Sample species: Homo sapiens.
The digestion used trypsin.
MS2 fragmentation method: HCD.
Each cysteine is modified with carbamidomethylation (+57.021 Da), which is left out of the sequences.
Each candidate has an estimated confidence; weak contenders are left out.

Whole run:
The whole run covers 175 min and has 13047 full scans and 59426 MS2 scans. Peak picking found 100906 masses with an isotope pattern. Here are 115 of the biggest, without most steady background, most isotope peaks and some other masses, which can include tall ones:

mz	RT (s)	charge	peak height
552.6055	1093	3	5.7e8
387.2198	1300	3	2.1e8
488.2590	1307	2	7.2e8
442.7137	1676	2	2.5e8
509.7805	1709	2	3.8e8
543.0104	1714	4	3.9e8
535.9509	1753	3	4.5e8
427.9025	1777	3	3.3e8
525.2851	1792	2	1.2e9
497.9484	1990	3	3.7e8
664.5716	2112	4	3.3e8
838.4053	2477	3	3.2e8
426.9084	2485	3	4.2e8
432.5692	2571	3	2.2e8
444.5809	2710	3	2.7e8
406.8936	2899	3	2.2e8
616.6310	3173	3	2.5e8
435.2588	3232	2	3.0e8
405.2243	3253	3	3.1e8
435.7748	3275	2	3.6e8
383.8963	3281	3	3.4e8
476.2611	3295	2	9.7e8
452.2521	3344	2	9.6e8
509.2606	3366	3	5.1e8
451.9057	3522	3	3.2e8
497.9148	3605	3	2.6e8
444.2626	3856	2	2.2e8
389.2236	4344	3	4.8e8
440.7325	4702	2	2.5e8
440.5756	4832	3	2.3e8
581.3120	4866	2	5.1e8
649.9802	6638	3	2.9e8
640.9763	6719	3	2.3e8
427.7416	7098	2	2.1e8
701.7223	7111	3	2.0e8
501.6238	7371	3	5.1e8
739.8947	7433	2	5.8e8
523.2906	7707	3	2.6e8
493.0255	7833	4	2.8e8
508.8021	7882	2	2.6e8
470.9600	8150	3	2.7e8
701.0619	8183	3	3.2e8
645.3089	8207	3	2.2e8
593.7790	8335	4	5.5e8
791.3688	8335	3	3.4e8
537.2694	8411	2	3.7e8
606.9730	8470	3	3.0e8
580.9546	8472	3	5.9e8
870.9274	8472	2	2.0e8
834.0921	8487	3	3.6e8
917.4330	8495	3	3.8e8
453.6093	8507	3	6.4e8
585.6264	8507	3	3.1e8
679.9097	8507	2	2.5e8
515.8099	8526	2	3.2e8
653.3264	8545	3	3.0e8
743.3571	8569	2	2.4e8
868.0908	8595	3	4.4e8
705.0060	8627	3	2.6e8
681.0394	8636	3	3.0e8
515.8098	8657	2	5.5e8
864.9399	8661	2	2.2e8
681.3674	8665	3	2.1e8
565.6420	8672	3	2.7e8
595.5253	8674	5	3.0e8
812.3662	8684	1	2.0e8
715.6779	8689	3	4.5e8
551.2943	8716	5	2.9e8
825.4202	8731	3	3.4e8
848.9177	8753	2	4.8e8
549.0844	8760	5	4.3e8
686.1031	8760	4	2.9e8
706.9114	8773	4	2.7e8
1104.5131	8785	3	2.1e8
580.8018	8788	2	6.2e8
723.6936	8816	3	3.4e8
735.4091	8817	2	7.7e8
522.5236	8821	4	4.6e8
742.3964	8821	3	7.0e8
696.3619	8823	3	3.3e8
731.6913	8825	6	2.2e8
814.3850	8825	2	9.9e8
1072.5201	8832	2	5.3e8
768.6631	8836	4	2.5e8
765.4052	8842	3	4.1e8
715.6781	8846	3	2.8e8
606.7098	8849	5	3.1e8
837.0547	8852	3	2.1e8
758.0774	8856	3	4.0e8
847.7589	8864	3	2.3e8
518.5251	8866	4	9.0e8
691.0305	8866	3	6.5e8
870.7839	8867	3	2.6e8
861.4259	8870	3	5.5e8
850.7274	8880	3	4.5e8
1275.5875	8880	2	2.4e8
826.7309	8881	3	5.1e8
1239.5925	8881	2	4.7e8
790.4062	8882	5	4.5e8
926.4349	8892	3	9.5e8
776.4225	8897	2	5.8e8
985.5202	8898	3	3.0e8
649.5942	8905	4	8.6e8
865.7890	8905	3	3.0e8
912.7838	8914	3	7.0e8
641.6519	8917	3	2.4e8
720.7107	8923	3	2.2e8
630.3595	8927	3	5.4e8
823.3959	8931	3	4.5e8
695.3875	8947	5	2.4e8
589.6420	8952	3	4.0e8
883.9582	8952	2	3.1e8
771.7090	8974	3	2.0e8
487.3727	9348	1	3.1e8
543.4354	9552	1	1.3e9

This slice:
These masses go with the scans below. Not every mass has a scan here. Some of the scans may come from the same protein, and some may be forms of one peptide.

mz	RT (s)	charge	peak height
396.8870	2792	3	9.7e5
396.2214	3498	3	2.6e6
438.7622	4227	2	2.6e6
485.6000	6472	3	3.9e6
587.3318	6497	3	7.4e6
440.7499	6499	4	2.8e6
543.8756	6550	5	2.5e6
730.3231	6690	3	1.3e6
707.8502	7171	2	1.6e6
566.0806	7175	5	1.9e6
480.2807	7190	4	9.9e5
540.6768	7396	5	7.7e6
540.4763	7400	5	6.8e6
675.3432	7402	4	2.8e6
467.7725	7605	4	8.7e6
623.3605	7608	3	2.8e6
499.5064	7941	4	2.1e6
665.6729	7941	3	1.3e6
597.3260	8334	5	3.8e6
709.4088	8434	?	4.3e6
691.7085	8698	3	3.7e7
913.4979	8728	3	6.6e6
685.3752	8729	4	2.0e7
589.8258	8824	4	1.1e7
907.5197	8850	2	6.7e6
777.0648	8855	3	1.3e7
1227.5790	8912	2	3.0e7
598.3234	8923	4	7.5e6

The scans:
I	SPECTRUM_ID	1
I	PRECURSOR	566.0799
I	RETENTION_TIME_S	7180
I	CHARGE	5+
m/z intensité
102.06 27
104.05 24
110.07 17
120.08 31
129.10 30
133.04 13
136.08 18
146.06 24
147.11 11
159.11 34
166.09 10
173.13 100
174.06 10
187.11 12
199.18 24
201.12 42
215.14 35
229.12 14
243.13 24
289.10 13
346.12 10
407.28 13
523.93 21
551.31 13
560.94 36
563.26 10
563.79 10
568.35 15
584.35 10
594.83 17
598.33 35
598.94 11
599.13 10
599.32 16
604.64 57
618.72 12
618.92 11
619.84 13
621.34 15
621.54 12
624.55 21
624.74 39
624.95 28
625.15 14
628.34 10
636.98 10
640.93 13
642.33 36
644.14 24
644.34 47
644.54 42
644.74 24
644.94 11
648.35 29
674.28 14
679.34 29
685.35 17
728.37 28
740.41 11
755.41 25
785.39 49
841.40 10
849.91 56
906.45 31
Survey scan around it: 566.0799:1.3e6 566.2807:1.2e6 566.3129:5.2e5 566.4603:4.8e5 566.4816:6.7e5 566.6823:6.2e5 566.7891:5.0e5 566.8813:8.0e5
ID: SIANCQVELLENCGHSVVMERPRK - firm
From: Monoacylglycerol lipase ABHD6 (ABHD6, Q9BV23)
Interpreted peaks: 102.06 imm(E); 104.05 imm(M); 110.07 imm(H); 129.10 y_1-H2O; 133.04 imm(C(cam)); 147.11 y_1; 173.13 a_2; 201.12 b_2; 346.12 internal-ANC; 523.93 y_13+++; 551.31 y_9++; 604.64 y_15+++; 619.84 y_10++; 642.33 y_16+++; 648.35 y_11++; 674.28 b_6; 685.35 y_17+++; 728.37 y_12++; 785.39 y_13++; 841.40 y_14-NH3++; 849.91 y_14++; 906.45 y_15++

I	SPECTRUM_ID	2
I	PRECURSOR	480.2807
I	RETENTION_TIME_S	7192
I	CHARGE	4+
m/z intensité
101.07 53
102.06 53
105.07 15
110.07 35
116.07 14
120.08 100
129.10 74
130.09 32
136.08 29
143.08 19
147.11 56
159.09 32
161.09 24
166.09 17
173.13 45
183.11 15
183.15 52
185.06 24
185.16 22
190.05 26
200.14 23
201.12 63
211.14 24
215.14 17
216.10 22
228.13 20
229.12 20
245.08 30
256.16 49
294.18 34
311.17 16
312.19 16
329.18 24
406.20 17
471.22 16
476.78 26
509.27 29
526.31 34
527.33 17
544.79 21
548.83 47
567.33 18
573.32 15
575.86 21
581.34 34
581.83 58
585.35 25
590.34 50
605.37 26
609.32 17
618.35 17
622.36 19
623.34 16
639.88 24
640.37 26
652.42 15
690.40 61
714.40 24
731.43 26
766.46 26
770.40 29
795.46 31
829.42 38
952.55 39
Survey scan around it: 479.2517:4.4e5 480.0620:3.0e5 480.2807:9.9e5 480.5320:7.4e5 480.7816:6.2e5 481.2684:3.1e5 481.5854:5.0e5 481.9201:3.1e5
ID: LSQPITVQVWNHRVLK - firm
From: Calpain-5 (CAPN5, O15484)
Interpreted peaks: 101.07 imm(Q); 110.07 imm(H); 129.10 y_1-H2O; 130.09 y_1-NH3; 147.11 y_1; 159.09 imm(W); 173.13 a_2; 183.11 b_2-H2O; 183.15 internal-PI-CO; 200.14 internal-VQ-CO; 201.12 b_2; 211.14 internal-PI; 215.14 internal-IT; 216.10 internal-SQ; 228.13 internal-VQ; 256.16 y_6+++; 294.18 internal-PIT-H2O; 311.17 b_3-H2O; 312.19 internal-PIT; 329.18 b_3; 476.78 y_7++; 526.31 y_8++; 581.83 y_9-NH3++; 590.34 y_9++; 622.36 b_6-H2O; 623.34 b_6-NH3; 639.88 y_10++; 640.37 b_6; 652.42 y_5; 690.40 y_11++; 766.46 y_6; 795.46 y_13++; 952.55 y_7

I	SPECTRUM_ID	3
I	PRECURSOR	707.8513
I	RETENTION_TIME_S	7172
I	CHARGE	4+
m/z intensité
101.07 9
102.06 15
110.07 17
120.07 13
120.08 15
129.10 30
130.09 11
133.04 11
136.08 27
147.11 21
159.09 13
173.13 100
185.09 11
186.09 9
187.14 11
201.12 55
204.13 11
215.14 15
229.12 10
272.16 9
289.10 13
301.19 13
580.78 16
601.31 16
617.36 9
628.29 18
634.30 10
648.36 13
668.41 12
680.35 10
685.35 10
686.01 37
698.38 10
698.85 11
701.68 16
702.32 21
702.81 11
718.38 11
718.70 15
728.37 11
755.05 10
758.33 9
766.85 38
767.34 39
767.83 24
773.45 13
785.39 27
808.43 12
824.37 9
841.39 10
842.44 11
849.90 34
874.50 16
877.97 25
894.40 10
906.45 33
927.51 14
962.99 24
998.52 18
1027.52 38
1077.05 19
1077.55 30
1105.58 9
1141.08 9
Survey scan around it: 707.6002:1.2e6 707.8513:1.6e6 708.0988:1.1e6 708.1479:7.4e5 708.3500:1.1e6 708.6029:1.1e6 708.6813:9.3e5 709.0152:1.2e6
ID: SIANCQVELLENCGHSVVMERPRK at M+2 - firm
From: Monoacylglycerol lipase ABHD6 (ABHD6, Q9BV23)
Interpreted peaks: 101.07 imm(Q); 102.06 imm(E); 110.07 imm(H); 129.10 y_1-H2O; 130.09 y_1-NH3; 133.04 imm(C(cam)); 147.11 y_1; 173.13 a_2; 201.12 b_2; 272.16 b_3; 648.36 y_11++; 685.35 y_17+++; 718.38 y_18+++; 728.37 y_12++; 785.39 y_13++; 841.39 y_14-NH3++; 849.90 y_14++; 906.45 y_15++; 962.99 y_16++; 1027.52 y_17++; 1077.05 y_18++; 1077.55 y_18++ isotope; 1141.08 y_19++

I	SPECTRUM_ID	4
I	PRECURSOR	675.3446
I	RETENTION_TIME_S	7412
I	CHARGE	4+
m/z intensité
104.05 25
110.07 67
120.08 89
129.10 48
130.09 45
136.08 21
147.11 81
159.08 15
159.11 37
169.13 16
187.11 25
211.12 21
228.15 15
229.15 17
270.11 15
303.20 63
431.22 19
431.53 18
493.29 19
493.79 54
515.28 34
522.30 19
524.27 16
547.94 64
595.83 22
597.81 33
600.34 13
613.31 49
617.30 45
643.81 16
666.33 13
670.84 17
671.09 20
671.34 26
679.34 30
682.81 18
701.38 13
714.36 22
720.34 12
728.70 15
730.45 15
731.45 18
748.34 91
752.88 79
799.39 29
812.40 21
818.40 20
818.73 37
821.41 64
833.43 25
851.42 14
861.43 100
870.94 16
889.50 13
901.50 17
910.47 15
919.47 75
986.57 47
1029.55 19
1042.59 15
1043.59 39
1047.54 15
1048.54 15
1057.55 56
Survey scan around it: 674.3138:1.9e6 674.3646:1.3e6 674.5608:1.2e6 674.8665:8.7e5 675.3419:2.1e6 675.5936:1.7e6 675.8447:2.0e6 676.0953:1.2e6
ID: ARPEYMLPVHFYGRVEHTPDGVK - firm
From: Glycogen phosphorylase, brain form (PYGB, P11216)
Interpreted peaks: 104.05 imm(M); 110.07 imm(H); 120.08 imm(F); 129.10 y_1-H2O; 130.09 y_1-NH3; 136.08 imm(Y); 147.11 y_1; 211.12 b_2-NH3; 228.15 b_2; 229.15 y_2-NH3; 270.11 internal-PDG; 303.20 y_3; 431.22 b_7++; 515.28 y_5; 547.94 y_14+++; 597.81 b_10++; 613.31 y_16+++; 617.30 b_5; 670.84 parent-H2O++++; 671.09 parent-NH3++++; 671.34 b_11++; 679.34 y_12++; 728.70 b_18+++; 748.34 b_6; 752.88 b_12++; 799.39 b_20+++; 812.40 y_14-H2O++; 818.40 b_21+++; 818.73 b_21+++ isotope; 821.41 y_14++; 833.43 a_7; 851.42 b_22+++; 861.43 b_7; 870.94 y_15++; 910.47 y_16-H2O++; 919.47 y_16++; 1029.55 a_9; 1057.55 b_9

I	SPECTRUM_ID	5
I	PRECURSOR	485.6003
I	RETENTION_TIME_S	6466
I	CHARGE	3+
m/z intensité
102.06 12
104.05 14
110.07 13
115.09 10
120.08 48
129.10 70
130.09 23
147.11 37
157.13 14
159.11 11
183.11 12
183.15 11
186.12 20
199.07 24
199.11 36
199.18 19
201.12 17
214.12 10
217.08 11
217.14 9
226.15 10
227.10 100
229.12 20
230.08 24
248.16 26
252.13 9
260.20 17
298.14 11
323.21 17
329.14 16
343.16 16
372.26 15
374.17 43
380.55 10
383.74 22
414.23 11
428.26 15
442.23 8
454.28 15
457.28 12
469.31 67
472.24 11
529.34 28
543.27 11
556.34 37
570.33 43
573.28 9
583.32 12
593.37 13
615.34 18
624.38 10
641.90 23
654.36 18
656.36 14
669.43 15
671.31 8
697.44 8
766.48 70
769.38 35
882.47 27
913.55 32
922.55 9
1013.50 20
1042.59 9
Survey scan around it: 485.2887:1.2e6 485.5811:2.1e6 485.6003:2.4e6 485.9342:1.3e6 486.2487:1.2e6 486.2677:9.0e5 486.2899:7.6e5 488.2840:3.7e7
ID: ESVPEFPLSPPKK - firm
From: Stathmin (STMN1, P16949)
Interpreted peaks: 102.06 a_1; 120.08 imm(F); 129.10 y_1-H2O; 130.09 y_1-NH3; 147.11 y_1; 199.07 b_2-H2O; 217.08 b_2; 298.14 b_3-H2O; 323.21 internal-PPK; 372.26 y_3; 374.17 internal-PEF; 380.55 y_10+++; 383.74 y_7++; 457.28 y_8++; 469.31 y_4; 556.34 y_5; 570.33 y_10++; 669.43 y_6; 766.48 y_7; 913.55 y_8; 1042.59 y_9
Apparently also in the isolation window: LDNVMLDAEGHIK, 3+, precursor 485.58. Ions: 229.12 b_2; 260.20 y_2; 343.16 b_3; 442.23 b_4; 454.28 y_4; 583.32 y_5; 654.36 y_6; 769.38 y_7; 882.47 y_8; 1013.50 y_9

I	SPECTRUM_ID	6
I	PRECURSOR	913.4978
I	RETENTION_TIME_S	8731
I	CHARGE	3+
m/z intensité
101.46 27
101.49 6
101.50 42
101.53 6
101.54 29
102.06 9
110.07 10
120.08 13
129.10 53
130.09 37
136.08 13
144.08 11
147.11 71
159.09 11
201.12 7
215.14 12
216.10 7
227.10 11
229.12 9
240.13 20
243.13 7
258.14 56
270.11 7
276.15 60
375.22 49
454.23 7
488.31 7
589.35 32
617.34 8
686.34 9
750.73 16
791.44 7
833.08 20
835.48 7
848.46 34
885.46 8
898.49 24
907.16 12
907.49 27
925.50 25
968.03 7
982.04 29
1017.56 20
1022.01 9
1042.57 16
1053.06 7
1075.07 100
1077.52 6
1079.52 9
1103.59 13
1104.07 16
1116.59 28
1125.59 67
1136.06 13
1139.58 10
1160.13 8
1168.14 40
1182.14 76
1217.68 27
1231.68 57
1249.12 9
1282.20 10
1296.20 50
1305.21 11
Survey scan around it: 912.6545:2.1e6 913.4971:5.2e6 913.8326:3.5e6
ID: TNGITPRRWLLLCNPGLADTIVEK at M+1 - good
From: Glycogen phosphorylase, brain form (PYGB, P11216)
Interpreted peaks: 102.06 imm(E); 129.10 y_1-H2O; 130.09 y_1-NH3; 147.11 y_1; 159.09 imm(W); 201.12 internal-VE-CO; 215.14 internal-IT; 216.10 b_2; 229.12 internal-VE; 258.14 y_2-H2O; 276.15 y_2; 375.22 y_3; 454.23 internal-PGLAD; 488.31 y_4; 589.35 y_5; 791.44 b_13++; 848.46 b_14++; 907.16 parent-H2O+++; 907.49 parent-NH3+++; 925.50 b_16++; 982.04 b_17++; 1017.56 b_18++; 1042.57 y_10; 1075.07 b_19++; 1116.59 b_20-H2O++; 1125.59 b_20++; 1168.14 y_20-NH3++; 1182.14 b_21++; 1231.68 b_22++; 1296.20 b_23++

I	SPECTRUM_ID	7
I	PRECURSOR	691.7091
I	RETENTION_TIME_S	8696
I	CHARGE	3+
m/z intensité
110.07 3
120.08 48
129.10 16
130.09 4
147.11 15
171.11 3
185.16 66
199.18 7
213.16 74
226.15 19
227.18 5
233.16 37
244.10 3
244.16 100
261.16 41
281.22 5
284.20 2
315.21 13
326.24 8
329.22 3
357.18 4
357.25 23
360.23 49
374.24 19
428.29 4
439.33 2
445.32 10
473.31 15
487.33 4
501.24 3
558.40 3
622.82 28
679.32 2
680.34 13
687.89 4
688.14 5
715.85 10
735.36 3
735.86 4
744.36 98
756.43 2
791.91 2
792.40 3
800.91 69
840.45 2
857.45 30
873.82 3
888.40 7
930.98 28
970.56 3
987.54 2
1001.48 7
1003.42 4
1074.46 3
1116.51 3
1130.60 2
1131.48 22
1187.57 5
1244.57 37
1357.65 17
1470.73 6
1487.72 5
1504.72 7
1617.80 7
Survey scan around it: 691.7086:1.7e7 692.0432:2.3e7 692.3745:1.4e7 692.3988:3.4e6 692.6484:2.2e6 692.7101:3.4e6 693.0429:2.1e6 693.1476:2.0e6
ID: VLFLLGADGGCITRQDLPK - firm
From: NADH-ubiquinone oxidoreductase 75 kDa subunit, mitochondrial (NDUFS1, P28331)
Interpreted peaks: 120.08 imm(F); 129.10 y_1-H2O; 130.09 y_1-NH3; 147.11 y_1; 171.11 internal-LG; 185.16 a_2; 199.18 internal-LL-CO; 213.16 b_2; 226.15 y_2-H2O; 227.18 internal-LL; 233.16 internal-LF-CO; 244.16 y_2; 261.16 internal-LF; 284.20 internal-LLG; 357.25 y_3; 360.23 b_3; 374.24 internal-LFL; 445.32 a_4; 473.31 b_4; 487.33 internal-LFLL; 501.24 internal-TRQD; 622.82 y_11++; 680.34 y_12++; 715.85 y_13++; 735.36 y_14-H2O++; 735.86 y_14-NH3++; 744.36 y_14++; 756.43 y_6; 791.91 y_15-H2O++; 792.40 y_15-H2O++ isotope; 800.91 y_15++; 840.45 y_7-NH3; 857.45 y_16++; 930.98 y_17++; 970.56 y_8; 1130.60 y_9; 1487.72 y_14

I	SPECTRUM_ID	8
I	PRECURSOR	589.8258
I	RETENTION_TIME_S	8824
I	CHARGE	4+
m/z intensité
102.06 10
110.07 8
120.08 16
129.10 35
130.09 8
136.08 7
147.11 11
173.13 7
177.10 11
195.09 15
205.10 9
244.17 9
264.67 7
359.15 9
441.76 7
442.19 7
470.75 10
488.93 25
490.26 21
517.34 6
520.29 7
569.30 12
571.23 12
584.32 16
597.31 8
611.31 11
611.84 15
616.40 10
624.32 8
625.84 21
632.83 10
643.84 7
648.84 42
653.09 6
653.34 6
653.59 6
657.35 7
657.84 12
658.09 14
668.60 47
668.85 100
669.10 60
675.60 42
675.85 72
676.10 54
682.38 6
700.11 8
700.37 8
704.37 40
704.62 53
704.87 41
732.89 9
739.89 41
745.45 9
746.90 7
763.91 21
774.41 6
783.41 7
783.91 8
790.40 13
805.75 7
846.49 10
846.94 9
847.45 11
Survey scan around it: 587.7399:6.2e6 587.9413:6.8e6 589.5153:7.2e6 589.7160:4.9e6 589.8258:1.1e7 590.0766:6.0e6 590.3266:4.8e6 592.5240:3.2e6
ID: YQRLLHEVQELTTEVEKIK - good
From: Dynactin subunit 2 (DCTN2, Q13561)
Interpreted peaks: 102.06 imm(E); 110.07 imm(H); 129.10 y_1-H2O; 130.09 y_1-NH3; 136.08 imm(Y); 147.11 y_1; 470.75 b_7++; 517.34 y_4; 520.29 b_8++; 584.32 b_9++; 616.40 y_5; 648.84 b_10++; 745.45 y_6; 746.90 b_12-H2O++; 846.49 y_7

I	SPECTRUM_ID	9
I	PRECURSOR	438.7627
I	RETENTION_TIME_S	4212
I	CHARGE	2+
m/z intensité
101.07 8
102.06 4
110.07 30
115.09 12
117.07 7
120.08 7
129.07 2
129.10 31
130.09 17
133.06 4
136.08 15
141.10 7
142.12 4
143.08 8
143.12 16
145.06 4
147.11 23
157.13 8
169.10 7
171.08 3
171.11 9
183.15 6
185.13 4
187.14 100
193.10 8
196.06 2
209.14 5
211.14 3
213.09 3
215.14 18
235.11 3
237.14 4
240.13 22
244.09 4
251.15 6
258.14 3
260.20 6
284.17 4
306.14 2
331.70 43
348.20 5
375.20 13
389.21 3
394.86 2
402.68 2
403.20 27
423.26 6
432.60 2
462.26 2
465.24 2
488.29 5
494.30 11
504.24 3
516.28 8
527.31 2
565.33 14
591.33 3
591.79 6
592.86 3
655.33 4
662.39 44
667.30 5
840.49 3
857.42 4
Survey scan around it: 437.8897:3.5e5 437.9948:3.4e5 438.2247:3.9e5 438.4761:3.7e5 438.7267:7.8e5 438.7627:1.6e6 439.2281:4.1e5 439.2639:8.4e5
ID: TLPAAYIK - firm
From: Regulating synaptic membrane exocytosis protein 4 (RIMS4, Q9H426)
Interpreted peaks: 115.09 internal-AA-CO; 129.10 y_1-H2O; 130.09 y_1-NH3; 136.08 imm(Y); 141.10 internal-PA-CO; 143.08 internal-AA; 147.11 y_1; 169.10 internal-PA; 183.15 internal-LP-CO; 187.14 a_2; 211.14 internal-LP; 215.14 b_2; 235.11 internal-AY; 240.13 internal-PAA; 260.20 y_2; 306.14 internal-AAY; 331.70 y_6++; 403.20 internal-PAAY; 423.26 y_3; 494.30 y_4; 516.28 internal-PAAYI; 565.33 y_5; 662.39 y_6
Apparently also in the isolation window: SGLTPLHVAAHYDNQK, 4+, precursor 438.48. Ions: 145.06 b_2; 258.14 b_3; 389.21 y_3; 504.24 y_4; 667.30 y_5

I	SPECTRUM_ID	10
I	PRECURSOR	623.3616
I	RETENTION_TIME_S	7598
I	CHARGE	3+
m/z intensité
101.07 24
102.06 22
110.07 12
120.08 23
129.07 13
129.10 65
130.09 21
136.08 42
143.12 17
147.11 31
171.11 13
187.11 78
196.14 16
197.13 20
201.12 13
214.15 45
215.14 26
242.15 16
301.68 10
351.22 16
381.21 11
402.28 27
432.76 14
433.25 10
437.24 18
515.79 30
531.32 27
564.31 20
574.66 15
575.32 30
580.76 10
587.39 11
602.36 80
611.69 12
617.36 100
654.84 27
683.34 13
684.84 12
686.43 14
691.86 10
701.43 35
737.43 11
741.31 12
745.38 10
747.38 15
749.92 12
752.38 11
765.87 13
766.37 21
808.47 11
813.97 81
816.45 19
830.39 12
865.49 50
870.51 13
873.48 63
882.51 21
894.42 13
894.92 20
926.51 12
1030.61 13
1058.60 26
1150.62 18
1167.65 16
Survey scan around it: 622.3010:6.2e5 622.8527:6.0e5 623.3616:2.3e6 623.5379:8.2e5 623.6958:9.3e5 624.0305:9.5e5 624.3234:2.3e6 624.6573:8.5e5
ID: QISVRGLAGLGDVAEVRK - firm
From: Glycogen phosphorylase, brain form (PYGB, P11216)
Interpreted peaks: 101.07 a_1; 102.06 imm(E); 129.07 internal-AG; 129.10 y_1-H2O; 130.09 y_1-NH3; 143.12 internal-GL-CO; 147.11 y_1; 171.11 internal-GL; 187.11 internal-SV; 201.12 internal-IS; 214.15 a_2; 242.15 b_2; 301.68 y_5++; 351.22 y_6++; 402.28 y_3; 432.76 b_9-H2O++; 433.25 b_9-NH3++; 437.24 y_8++; 531.32 y_4; 575.32 b_12-H2O++; 602.36 y_5; 617.36 parent-H2O+++; 701.43 y_6; 737.43 b_7-NH3; 808.47 b_8-NH3; 813.97 y_16++; 816.45 y_7; 865.49 b_9-NH3; 870.51 y_17++; 873.48 y_8; 882.51 b_9; 1150.62 b_12-NH3; 1167.65 b_12

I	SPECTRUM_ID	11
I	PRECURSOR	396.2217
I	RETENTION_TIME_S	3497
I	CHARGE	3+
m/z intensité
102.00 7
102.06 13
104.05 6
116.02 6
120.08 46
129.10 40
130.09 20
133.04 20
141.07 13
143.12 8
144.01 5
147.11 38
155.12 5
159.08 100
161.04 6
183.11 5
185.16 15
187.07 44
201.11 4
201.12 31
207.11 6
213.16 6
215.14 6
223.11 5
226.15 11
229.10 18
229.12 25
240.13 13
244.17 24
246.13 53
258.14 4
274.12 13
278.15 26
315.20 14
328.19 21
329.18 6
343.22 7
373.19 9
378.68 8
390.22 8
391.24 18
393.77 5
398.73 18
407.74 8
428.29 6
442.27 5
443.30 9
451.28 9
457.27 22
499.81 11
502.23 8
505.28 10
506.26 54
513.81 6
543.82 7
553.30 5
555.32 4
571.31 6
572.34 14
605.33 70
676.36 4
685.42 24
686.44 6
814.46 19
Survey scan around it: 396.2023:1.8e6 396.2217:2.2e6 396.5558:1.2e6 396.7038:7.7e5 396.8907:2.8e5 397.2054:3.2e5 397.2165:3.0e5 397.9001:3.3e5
ID: CLVEIEKAPK - firm
From: NADH-ubiquinone oxidoreductase 75 kDa subunit, mitochondrial (NDUFS1, P28331)
Interpreted peaks: 102.06 imm(E); 129.10 y_1-H2O; 130.09 y_1-NH3; 133.04 a_1; 147.11 y_1; 226.15 y_2-H2O; 244.17 y_2; 246.13 a_2; 274.12 b_2; 315.20 y_3; 343.22 y_6++; 373.19 b_3; 390.22 parent-H2O+++; 398.73 y_7-H2O++; 407.74 y_7++; 442.27 internal-IEKA; 443.30 y_4; 457.27 y_8++; 502.23 b_4; 513.81 y_9++; 572.34 y_5; 685.42 y_6; 814.46 y_7

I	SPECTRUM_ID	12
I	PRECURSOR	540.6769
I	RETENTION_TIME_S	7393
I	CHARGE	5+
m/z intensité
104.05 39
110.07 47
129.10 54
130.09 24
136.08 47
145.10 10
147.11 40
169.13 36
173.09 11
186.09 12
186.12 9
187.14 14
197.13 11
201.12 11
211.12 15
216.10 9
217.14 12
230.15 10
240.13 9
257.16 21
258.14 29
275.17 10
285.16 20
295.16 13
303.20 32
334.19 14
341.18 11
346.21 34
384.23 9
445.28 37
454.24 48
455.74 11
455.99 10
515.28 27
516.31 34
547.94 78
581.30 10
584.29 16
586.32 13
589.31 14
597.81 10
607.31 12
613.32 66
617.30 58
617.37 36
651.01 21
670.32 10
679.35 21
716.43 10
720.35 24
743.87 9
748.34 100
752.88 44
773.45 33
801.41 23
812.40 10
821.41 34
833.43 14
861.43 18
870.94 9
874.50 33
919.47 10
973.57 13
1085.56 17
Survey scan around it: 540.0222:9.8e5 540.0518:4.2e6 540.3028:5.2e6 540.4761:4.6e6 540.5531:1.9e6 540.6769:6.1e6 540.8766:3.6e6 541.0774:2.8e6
ID: ARPEYMLPVHFYGRVEHTPDGVK at M+1 - firm
From: Glycogen phosphorylase, brain form (PYGB, P11216)
Interpreted peaks: 104.05 imm(M); 110.07 imm(H); 129.10 y_1-H2O; 130.09 y_1-NH3; 136.08 imm(Y); 147.11 y_1; 169.13 internal-PV-CO; 197.13 internal-PV; 211.12 b_2-NH3; 258.14 y_5++; 303.20 y_3; 334.19 internal-PVH; 454.24 b_4; 515.28 y_5; 547.94 y_14+++; 589.31 a_5; 613.32 y_16+++; 617.30 b_5; 651.01 y_17+++; 679.35 y_12++; 720.35 a_6; 743.87 b_12-H2O++; 748.34 b_6; 752.88 b_12++; 812.40 y_14-H2O++; 821.41 y_14++; 833.43 a_7; 861.43 b_7; 870.94 y_15++; 919.47 y_16++

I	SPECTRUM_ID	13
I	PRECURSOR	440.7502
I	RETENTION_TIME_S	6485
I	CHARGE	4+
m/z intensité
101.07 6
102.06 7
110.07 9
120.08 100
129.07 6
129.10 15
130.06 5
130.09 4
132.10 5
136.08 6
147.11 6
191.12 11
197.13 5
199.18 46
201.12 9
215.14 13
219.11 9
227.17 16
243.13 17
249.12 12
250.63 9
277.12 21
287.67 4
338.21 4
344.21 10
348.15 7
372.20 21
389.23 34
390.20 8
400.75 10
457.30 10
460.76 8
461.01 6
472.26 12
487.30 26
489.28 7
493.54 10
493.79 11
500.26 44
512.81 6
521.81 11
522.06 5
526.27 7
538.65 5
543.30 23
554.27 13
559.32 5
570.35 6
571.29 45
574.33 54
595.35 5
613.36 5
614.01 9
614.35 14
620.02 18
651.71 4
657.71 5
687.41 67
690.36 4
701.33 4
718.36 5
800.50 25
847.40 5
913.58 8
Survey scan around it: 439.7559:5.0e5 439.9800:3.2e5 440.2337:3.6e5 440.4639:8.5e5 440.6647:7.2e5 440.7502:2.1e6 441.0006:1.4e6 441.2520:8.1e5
ID: RASGQAFELILSPRSK - firm
From: Stathmin (STMN1, P16949)
Interpreted peaks: 101.07 imm(Q); 102.06 imm(E); 120.08 imm(F); 129.10 y_1-H2O; 130.09 y_1-NH3; 147.11 y_1; 191.12 internal-AF-CO; 199.18 internal-LI-CO; 201.12 internal-LS; 215.14 internal-EL-CO; 219.11 internal-AF; 227.17 internal-LI; 243.13 internal-EL; 249.12 internal-FE-CO; 250.63 b_5++; 277.12 internal-FE; 287.67 y_5++; 344.21 y_6++; 348.15 internal-AFE; 372.20 b_4; 390.20 internal-FEL; 400.75 y_7++; 457.30 y_8++; 472.26 a_5; 487.30 y_4; 500.26 b_5; 512.81 y_9-H2O++; 521.81 y_9++; 543.30 a_6; 554.27 b_6-NH3; 571.29 b_6; 574.33 y_5; 595.35 y_10++; 687.41 y_6; 690.36 a_7; 701.33 b_7-NH3; 718.36 b_7; 800.50 y_7; 847.40 b_8; 913.58 y_8

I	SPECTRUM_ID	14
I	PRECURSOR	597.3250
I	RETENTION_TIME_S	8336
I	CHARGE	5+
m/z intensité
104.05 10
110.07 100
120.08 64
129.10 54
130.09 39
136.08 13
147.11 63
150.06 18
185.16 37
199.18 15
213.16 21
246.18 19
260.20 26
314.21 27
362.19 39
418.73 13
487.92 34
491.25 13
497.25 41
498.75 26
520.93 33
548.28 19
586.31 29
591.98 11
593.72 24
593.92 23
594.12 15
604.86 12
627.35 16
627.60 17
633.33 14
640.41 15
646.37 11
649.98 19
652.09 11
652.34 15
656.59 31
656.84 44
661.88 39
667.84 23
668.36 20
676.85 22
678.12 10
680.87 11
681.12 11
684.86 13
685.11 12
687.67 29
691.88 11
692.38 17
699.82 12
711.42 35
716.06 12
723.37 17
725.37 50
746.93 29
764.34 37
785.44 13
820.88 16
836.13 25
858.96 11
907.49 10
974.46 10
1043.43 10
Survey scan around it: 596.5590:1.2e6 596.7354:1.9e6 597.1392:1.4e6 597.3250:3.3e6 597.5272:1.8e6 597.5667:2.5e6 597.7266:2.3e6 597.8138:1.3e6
ID: RINMAHLCVIGSHAVNGVARIHSEIVK at M+1 - firm
From: Glycogen phosphorylase, brain form (PYGB, P11216)
Interpreted peaks: 104.05 imm(M); 110.07 imm(H); 129.10 y_1-H2O; 130.09 y_1-NH3; 147.11 y_1; 185.16 internal-VI-CO; 213.16 internal-VI; 246.18 y_2; 362.19 b_6++; 418.73 b_7++; 497.25 b_13+++; 498.75 b_8++; 520.93 b_14+++; 548.28 b_9++; 586.31 b_5; 593.72 parent-NH3^5; 593.92 parent-NH3^5 isotope; 594.12 parent-NH3^5 2nd isotope; 604.86 y_11++; 633.33 b_11++; 661.88 y_12++; 667.84 b_12-H2O++; 676.85 b_12++; 711.42 y_13++; 716.06 y_20+++; 723.37 b_6; 746.93 y_14++

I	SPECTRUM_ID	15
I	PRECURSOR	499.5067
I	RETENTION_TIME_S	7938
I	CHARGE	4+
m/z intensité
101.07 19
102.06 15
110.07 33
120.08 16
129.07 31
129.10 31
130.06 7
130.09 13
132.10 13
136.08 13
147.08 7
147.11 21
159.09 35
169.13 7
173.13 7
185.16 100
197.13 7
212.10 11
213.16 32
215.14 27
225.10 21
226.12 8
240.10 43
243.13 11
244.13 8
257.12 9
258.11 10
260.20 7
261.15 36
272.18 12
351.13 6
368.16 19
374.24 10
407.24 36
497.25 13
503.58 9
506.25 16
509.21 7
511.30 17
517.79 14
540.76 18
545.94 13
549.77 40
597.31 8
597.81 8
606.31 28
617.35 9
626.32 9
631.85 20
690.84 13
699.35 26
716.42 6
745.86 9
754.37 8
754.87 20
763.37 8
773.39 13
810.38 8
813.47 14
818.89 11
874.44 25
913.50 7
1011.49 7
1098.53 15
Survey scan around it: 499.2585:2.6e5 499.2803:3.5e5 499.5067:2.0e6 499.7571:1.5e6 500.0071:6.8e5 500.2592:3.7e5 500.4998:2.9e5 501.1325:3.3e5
ID: VLEQQWISHTFDHINK - firm
From: E3 ubiquitin-protein ligase UBR3 (UBR3, Q6ZT12)
Interpreted peaks: 101.07 imm(Q); 102.06 imm(E); 110.07 imm(H); 120.08 imm(F); 129.10 y_1-H2O; 130.09 y_1-NH3; 147.11 y_1; 159.09 imm(W); 185.16 a_2; 213.16 b_2; 215.14 internal-LE-CO; 225.10 internal-SH; 240.10 internal-EQ-H2O; 243.13 internal-LE; 244.13 y_2-NH3; 257.12 internal-QQ; 258.11 internal-EQ; 261.15 y_2; 374.24 y_3; 497.25 y_8-H2O++; 506.25 y_8++; 511.30 y_4; 540.76 y_9-H2O++; 549.77 y_9++; 597.31 y_10-H2O++; 597.81 y_10-H2O++ isotope; 606.31 y_10++; 626.32 y_5; 690.84 y_11-NH3++; 699.35 y_11++; 754.37 y_12-H2O++; 754.87 y_12-NH3++; 763.37 y_12++; 773.39 y_6; 818.89 y_13-NH3++; 874.44 y_7; 1011.49 y_8; 1098.53 y_9

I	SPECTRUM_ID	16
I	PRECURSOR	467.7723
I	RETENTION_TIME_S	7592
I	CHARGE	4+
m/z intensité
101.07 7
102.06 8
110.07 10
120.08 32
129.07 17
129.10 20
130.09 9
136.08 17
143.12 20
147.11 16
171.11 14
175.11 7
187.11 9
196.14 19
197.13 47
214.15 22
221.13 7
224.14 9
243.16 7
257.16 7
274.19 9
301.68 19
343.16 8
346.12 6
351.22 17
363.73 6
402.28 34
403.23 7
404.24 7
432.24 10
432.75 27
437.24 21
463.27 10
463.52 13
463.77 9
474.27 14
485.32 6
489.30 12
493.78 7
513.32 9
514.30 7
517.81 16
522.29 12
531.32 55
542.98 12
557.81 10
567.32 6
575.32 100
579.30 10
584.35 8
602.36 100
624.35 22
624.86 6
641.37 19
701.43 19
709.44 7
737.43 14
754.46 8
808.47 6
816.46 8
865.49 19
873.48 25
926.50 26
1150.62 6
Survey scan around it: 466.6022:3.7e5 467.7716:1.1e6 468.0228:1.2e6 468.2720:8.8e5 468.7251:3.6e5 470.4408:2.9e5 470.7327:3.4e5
The same neutral mass as scan 10, at another charge and at about the same time. Recurring here: that scan's y_4, y_5, y_5++, y_6, y_6++, y_7, y_8 and y_8++.
ID: QISVRGLAGLGDVAEVRK - firm
From: Glycogen phosphorylase, brain form (PYGB, P11216)
Interpreted peaks: 101.07 a_1; 102.06 imm(E); 129.07 internal-AG; 129.10 y_1-H2O; 130.09 y_1-NH3; 143.12 internal-GL-CO; 147.11 y_1; 171.11 internal-GL; 187.11 internal-SV; 214.15 a_2; 224.14 b_2-H2O; 257.16 y_4-H2O++; 301.68 y_5++; 343.16 internal-GLGD; 351.22 y_6++; 402.28 y_3; 404.24 b_8-H2O++; 432.75 b_9-H2O++; 437.24 y_8++; 463.27 parent-H2O++++; 463.52 parent-NH3++++; 489.30 b_10-H2O++; 493.78 y_9++; 513.32 y_4-H2O; 514.30 y_4-NH3; 517.81 b_11-H2O++; 522.29 y_10++; 531.32 y_4; 542.98 y_16+++; 557.81 y_11++; 567.32 b_5-NH3; 575.32 b_12-H2O++; 584.35 b_5; 602.36 y_5; 624.35 b_6-NH3; 624.86 b_13-H2O++; 641.37 b_6; 701.43 y_6; 737.43 b_7-NH3; 754.46 b_7; 808.47 b_8-NH3; 816.46 y_7; 865.49 b_9-NH3; 873.48 y_8; 1150.62 b_12-NH3

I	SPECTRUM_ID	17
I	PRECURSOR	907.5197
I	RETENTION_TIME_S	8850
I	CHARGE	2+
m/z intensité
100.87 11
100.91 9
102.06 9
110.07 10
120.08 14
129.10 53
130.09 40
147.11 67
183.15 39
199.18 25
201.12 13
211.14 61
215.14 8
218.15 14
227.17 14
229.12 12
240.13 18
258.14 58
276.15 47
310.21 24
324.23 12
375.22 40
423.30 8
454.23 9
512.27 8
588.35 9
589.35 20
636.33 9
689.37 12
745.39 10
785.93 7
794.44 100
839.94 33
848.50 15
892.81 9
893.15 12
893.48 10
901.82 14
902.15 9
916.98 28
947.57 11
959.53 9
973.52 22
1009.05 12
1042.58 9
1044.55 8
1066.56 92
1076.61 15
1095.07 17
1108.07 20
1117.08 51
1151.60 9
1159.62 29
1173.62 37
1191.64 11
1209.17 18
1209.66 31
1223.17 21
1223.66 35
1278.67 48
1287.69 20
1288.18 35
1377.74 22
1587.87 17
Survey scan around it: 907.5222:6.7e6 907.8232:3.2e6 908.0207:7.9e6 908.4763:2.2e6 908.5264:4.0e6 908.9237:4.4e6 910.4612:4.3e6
ID: LLPLVSDEVFIRDVAK - firm
From: Glycogen phosphorylase, brain form (PYGB, P11216)
Interpreted peaks: 102.06 imm(E); 120.08 imm(F); 129.10 y_1-H2O; 130.09 y_1-NH3; 147.11 y_1; 199.18 a_2; 201.12 y_2-NH3; 218.15 y_2; 227.17 b_2; 310.21 internal-PLV; 324.23 b_3; 423.30 internal-LPLV; 512.27 internal-PLVSD; 588.35 y_5; 689.37 y_12++; 785.93 y_14-NH3++; 794.44 y_14++; 848.50 y_7; 947.57 y_8; 1076.61 y_9; 1173.62 y_10-H2O; 1191.64 y_10; 1278.67 y_11; 1377.74 y_12; 1587.87 y_14

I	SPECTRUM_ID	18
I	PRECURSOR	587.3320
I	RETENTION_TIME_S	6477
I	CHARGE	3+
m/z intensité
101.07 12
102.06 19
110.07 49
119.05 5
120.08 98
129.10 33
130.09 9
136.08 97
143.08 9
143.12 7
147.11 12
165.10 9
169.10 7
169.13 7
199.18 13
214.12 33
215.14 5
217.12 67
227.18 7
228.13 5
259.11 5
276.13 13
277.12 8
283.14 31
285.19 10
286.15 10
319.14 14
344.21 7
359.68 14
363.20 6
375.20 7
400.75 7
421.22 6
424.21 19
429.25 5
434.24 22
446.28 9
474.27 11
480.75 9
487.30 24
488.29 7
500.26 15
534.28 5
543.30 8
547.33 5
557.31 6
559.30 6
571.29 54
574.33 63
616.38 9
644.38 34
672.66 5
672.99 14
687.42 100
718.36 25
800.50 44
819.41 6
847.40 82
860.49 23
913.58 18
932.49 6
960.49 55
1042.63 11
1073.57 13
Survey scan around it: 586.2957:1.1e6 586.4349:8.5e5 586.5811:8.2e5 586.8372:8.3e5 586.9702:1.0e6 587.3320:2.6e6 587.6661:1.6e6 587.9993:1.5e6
The same neutral mass as scan 13, at another charge and at about the same time. Recurring here: that scan's y_1, y_4, y_5, y_6, y_6++, y_7, y_7++ and y_8.
ID: RASGQAFELILSPRSK - firm
From: Stathmin (STMN1, P16949)
Interpreted peaks: 101.07 imm(Q); 102.06 imm(E); 120.08 imm(F); 129.10 y_1-H2O; 130.09 y_1-NH3; 147.11 y_1; 199.18 internal-LI-CO; 217.12 y_2-NH3; 227.18 internal-LI; 259.11 internal-FE-H2O; 277.12 internal-FE; 286.15 b_6++; 344.21 y_6++; 359.68 b_7++; 400.75 y_7++; 424.21 b_8++; 480.75 b_9++; 487.30 y_4; 500.26 b_5; 543.30 a_6; 557.31 y_5-NH3; 571.29 b_6; 574.33 y_5; 687.42 y_6; 718.36 b_7; 800.50 y_7; 819.41 a_8; 847.40 b_8; 913.58 y_8; 960.49 b_9; 1042.63 y_9; 1073.57 b_10

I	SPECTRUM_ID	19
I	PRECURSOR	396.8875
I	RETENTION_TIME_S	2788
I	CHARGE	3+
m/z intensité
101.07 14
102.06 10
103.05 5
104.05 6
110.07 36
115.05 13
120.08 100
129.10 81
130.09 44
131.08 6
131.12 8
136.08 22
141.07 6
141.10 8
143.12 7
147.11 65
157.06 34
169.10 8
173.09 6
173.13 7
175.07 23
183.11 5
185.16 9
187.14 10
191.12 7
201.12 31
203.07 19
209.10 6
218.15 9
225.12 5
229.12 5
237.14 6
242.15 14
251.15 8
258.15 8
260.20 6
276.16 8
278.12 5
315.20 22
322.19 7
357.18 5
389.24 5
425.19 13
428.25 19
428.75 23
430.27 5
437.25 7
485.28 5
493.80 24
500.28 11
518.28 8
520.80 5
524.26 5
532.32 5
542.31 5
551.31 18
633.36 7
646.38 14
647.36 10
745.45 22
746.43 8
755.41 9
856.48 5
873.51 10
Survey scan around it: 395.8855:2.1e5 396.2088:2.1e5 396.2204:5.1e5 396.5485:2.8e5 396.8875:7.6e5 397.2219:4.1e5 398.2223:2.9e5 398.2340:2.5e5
ID: SDIQVKELEK - firm
From: Stathmin (STMN1, P16949)
Interpreted peaks: 101.07 imm(Q); 102.06 imm(E); 129.10 y_1-H2O; 130.09 y_1-NH3; 147.11 y_1; 175.07 a_2; 203.07 b_2; 258.15 y_2-H2O; 276.16 y_2; 357.18 internal-DIQ; 389.24 y_3; 428.25 y_7-H2O++; 428.75 y_7-NH3++; 437.25 y_7++; 485.28 y_8-NH3++; 493.80 y_8++; 500.28 y_4-H2O; 518.28 y_4; 542.31 y_9-H2O++; 551.31 y_9++; 646.38 y_5; 745.45 y_6; 856.48 y_7-NH3; 873.51 y_7

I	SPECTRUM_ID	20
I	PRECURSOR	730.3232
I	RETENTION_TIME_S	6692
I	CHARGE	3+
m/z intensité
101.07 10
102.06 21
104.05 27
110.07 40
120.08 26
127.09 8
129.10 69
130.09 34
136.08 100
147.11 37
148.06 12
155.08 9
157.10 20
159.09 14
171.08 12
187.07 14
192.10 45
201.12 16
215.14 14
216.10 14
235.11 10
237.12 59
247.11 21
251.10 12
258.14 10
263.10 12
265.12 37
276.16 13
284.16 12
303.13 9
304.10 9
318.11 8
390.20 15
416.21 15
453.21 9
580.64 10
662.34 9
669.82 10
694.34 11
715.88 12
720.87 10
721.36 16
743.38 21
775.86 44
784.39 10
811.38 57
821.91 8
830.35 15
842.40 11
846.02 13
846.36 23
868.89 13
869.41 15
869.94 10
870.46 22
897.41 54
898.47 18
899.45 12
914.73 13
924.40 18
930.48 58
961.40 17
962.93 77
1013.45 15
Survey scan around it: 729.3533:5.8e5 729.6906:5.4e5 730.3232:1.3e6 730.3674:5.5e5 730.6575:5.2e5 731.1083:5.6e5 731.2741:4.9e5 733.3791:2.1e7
ID: YTMGDAPDYDRSQWLNEK - firm
From: Glutathione S-transferase Mu 2 (GSTM2, P28161) (or a close relative)
Interpreted peaks: 101.07 imm(Q); 102.06 imm(E); 104.05 imm(M); 129.10 y_1-H2O; 130.09 y_1-NH3; 136.08 imm(Y); 147.11 y_1; 159.09 imm(W); 187.07 internal-DA; 216.10 internal-SQ; 237.12 a_2; 247.11 b_2-H2O; 258.14 y_2-H2O; 265.12 b_2; 276.16 y_2; 304.10 internal-MGD; 390.20 y_3; 669.82 y_10++; 775.86 y_12++; 811.38 y_13++; 868.89 y_14++; 897.41 y_15++; 962.93 y_16++; 1013.45 y_17++

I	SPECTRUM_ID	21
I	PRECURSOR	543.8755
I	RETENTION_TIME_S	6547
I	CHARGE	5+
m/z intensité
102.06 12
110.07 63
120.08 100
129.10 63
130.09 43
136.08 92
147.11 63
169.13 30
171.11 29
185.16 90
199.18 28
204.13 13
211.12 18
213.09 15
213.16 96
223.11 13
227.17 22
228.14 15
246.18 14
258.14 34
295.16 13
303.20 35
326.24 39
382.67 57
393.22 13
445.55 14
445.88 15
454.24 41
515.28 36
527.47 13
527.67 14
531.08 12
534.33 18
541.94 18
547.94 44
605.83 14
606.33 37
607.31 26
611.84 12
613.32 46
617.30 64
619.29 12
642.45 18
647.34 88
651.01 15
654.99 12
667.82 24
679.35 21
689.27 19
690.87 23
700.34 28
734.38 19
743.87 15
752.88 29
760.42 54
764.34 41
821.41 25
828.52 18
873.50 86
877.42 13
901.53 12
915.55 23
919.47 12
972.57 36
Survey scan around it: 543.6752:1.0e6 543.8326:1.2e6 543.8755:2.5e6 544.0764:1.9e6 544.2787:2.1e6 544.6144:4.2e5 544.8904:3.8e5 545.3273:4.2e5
ID: ARPEYM[+15.9949]LPVHFYGRVEHTPDGVK at M+1 - firm
From: Glycogen phosphorylase, brain form (PYGB, P11216)
Interpreted peaks: 102.06 imm(E); 110.07 imm(H); 120.08 imm(F); 129.10 y_1-H2O; 130.09 y_1-NH3; 136.08 imm(Y); 147.11 y_1; 211.12 b_2-NH3; 213.09 internal-PD; 228.14 b_2; 246.18 y_2; 258.14 y_5++; 303.20 y_3; 382.67 b_6++; 454.24 b_4; 515.28 y_5; 547.94 y_14+++; 613.32 y_16+++; 617.30 b_5; 651.01 y_17+++; 679.35 parent++++; 700.34 b_17+++; 743.87 y_13-H2O++; 752.88 y_13++; 764.34 b_6; 821.41 y_14++; 877.42 b_7; 919.47 y_16++

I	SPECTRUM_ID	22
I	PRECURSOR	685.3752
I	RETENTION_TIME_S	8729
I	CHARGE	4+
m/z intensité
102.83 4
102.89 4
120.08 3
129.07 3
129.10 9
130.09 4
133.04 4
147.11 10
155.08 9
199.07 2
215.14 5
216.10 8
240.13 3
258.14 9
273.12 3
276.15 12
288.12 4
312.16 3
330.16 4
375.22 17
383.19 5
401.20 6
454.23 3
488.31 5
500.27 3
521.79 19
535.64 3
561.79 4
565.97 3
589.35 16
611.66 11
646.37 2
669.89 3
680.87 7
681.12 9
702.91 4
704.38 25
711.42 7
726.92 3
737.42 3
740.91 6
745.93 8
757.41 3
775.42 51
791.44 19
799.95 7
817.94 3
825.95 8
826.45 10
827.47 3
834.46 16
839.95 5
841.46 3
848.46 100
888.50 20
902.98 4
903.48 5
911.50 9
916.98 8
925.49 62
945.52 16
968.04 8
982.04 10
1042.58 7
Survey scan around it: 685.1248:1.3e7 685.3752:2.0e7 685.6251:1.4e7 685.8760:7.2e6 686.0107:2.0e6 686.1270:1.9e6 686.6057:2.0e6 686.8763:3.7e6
ID: TNGITPRRWLLLCNPGLADTIVEK at M+1 - firm
From: Glycogen phosphorylase, brain form (PYGB, P11216)
Interpreted peaks: 129.10 y_1-H2O; 130.09 y_1-NH3; 133.04 imm(C(cam)); 147.11 y_1; 155.08 internal-PG; 199.07 b_2-NH3; 215.14 internal-IT; 216.10 b_2; 258.14 y_2-H2O; 273.12 b_3; 276.15 y_2; 288.12 internal-ADT; 312.16 internal-DTI-H2O; 330.16 internal-DTI; 375.22 y_3; 401.20 internal-LADT; 454.23 internal-PGLAD; 488.31 y_4; 521.79 y_10++; 565.97 b_14+++; 589.35 y_5; 646.37 b_11-NH3++; 680.87 parent-NH3++++; 681.12 parent-NH3++++ isotope; 702.91 b_12-NH3++; 704.38 y_6; 711.42 b_12++; 757.41 y_7-H2O; 775.42 y_7; 791.44 b_13++; 839.95 b_14-NH3++; 841.46 y_22+++; 848.46 b_14++; 888.50 y_8; 916.98 b_16-NH3++; 925.49 b_16++; 945.52 y_9; 982.04 b_17++; 1042.58 y_10

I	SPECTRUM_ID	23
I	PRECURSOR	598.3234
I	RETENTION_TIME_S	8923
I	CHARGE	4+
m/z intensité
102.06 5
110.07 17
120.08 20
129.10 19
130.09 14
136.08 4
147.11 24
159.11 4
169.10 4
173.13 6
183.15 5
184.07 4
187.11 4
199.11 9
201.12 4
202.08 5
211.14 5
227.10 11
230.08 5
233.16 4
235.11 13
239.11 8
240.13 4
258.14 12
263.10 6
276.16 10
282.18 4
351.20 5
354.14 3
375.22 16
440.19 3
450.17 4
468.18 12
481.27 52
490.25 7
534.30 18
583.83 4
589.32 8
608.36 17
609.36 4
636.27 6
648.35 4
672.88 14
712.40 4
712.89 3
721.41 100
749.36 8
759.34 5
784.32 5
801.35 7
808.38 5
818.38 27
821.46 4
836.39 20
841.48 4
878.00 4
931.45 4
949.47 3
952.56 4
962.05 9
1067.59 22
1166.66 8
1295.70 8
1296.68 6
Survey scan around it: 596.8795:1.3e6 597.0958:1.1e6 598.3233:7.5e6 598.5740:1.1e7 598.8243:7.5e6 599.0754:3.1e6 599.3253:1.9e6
ID: NDTHPALSIPELMRILVDVEK - firm
From: Glycogen phosphorylase, brain form (PYGB, P11216)
Interpreted peaks: 102.06 imm(E); 110.07 imm(H); 129.10 y_1-H2O; 130.09 y_1-NH3; 147.11 y_1; 169.10 internal-PA; 173.13 internal-LS-CO; 183.15 internal-IP-CO; 199.11 internal-PE-CO; 201.12 internal-LS; 202.08 a_2; 211.14 internal-IP; 227.10 internal-PE; 230.08 b_2; 239.11 internal-TH; 258.14 y_2-H2O; 276.16 y_2; 282.18 internal-PAL; 354.14 internal-DTH; 375.22 y_3; 440.19 a_4; 450.17 b_4-H2O; 468.18 b_4; 481.27 y_12+++; 490.25 y_4; 589.32 y_5; 608.36 y_10++; 609.36 y_16+++; 636.27 b_6; 672.88 y_11++; 712.40 y_12-H2O++; 712.89 y_12-NH3++; 721.41 y_12++; 749.36 b_7; 818.38 b_8-H2O; 821.46 y_14++; 836.39 b_8; 878.00 y_15++; 949.47 b_9; 962.05 y_17++

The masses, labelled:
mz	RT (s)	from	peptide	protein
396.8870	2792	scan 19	SDIQVKELEK	STMN1
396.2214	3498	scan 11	CLVEIEKAPK	NDUFS1
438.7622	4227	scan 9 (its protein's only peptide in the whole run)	TLPAAYIK	RIMS4 (rests on one peptide)
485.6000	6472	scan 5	ESVPEFPLSPPKK	STMN1
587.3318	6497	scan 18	RASGQAFELILSPRSK	STMN1
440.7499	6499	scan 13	RASGQAFELILSPRSK	STMN1
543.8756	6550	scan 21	ARPEYM[+15.9949]LPVHFYGRVEHTPDGVK at M+1	PYGB
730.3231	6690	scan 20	YTMGDAPDYDRSQWLNEK	GSTM2 (or a close relative)
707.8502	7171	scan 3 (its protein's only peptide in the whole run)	SIANCQVELLENCGHSVVMERPRK at M+2	ABHD6 (rests on one peptide)
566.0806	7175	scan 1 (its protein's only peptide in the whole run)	SIANCQVELLENCGHSVVMERPRK	ABHD6 (rests on one peptide)
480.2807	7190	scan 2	LSQPITVQVWNHRVLK	CAPN5
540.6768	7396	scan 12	ARPEYMLPVHFYGRVEHTPDGVK at M+1	PYGB
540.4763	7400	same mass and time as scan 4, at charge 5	ARPEYMLPVHFYGRVEHTPDGVK	PYGB
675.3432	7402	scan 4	ARPEYMLPVHFYGRVEHTPDGVK	PYGB
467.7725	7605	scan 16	QISVRGLAGLGDVAEVRK	PYGB
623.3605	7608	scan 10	QISVRGLAGLGDVAEVRK	PYGB
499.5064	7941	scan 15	VLEQQWISHTFDHINK	UBR3
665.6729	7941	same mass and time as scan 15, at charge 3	VLEQQWISHTFDHINK	UBR3
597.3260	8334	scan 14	RINMAHLCVIGSHAVNGVARIHSEIVK at M+1	PYGB
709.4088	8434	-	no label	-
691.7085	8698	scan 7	VLFLLGADGGCITRQDLPK	NDUFS1
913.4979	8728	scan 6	TNGITPRRWLLLCNPGLADTIVEK at M+1	PYGB
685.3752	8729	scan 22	TNGITPRRWLLLCNPGLADTIVEK at M+1	PYGB
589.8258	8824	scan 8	YQRLLHEVQELTTEVEKIK	DCTN2
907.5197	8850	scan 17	LLPLVSDEVFIRDVAK	PYGB
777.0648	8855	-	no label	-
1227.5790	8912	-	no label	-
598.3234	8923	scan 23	NDTHPALSIPELMRILVDVEK	PYGB

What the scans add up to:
- Scans 4, 6, 10, 12, 14, 16, 17, 21, 22 and 23: 6 peptides of Glycogen phosphorylase, brain form (PYGB, P11216). These scans cover residues 13-30, 193-215, 339-359, 439-465, 484-507 and 522-537 of its 843 residues.
- Scans 5, 13, 18 and 19: 3 peptides of Stathmin (STMN1, P16949). These scans cover residues 4-42 of its 149 residues.
- Scans 7 and 11: 2 peptides of NADH-ubiquinone oxidoreductase 75 kDa subunit, mitochondrial (NDUFS1, P28331). These scans cover residues 78-87 and 544-562 of its 727 residues.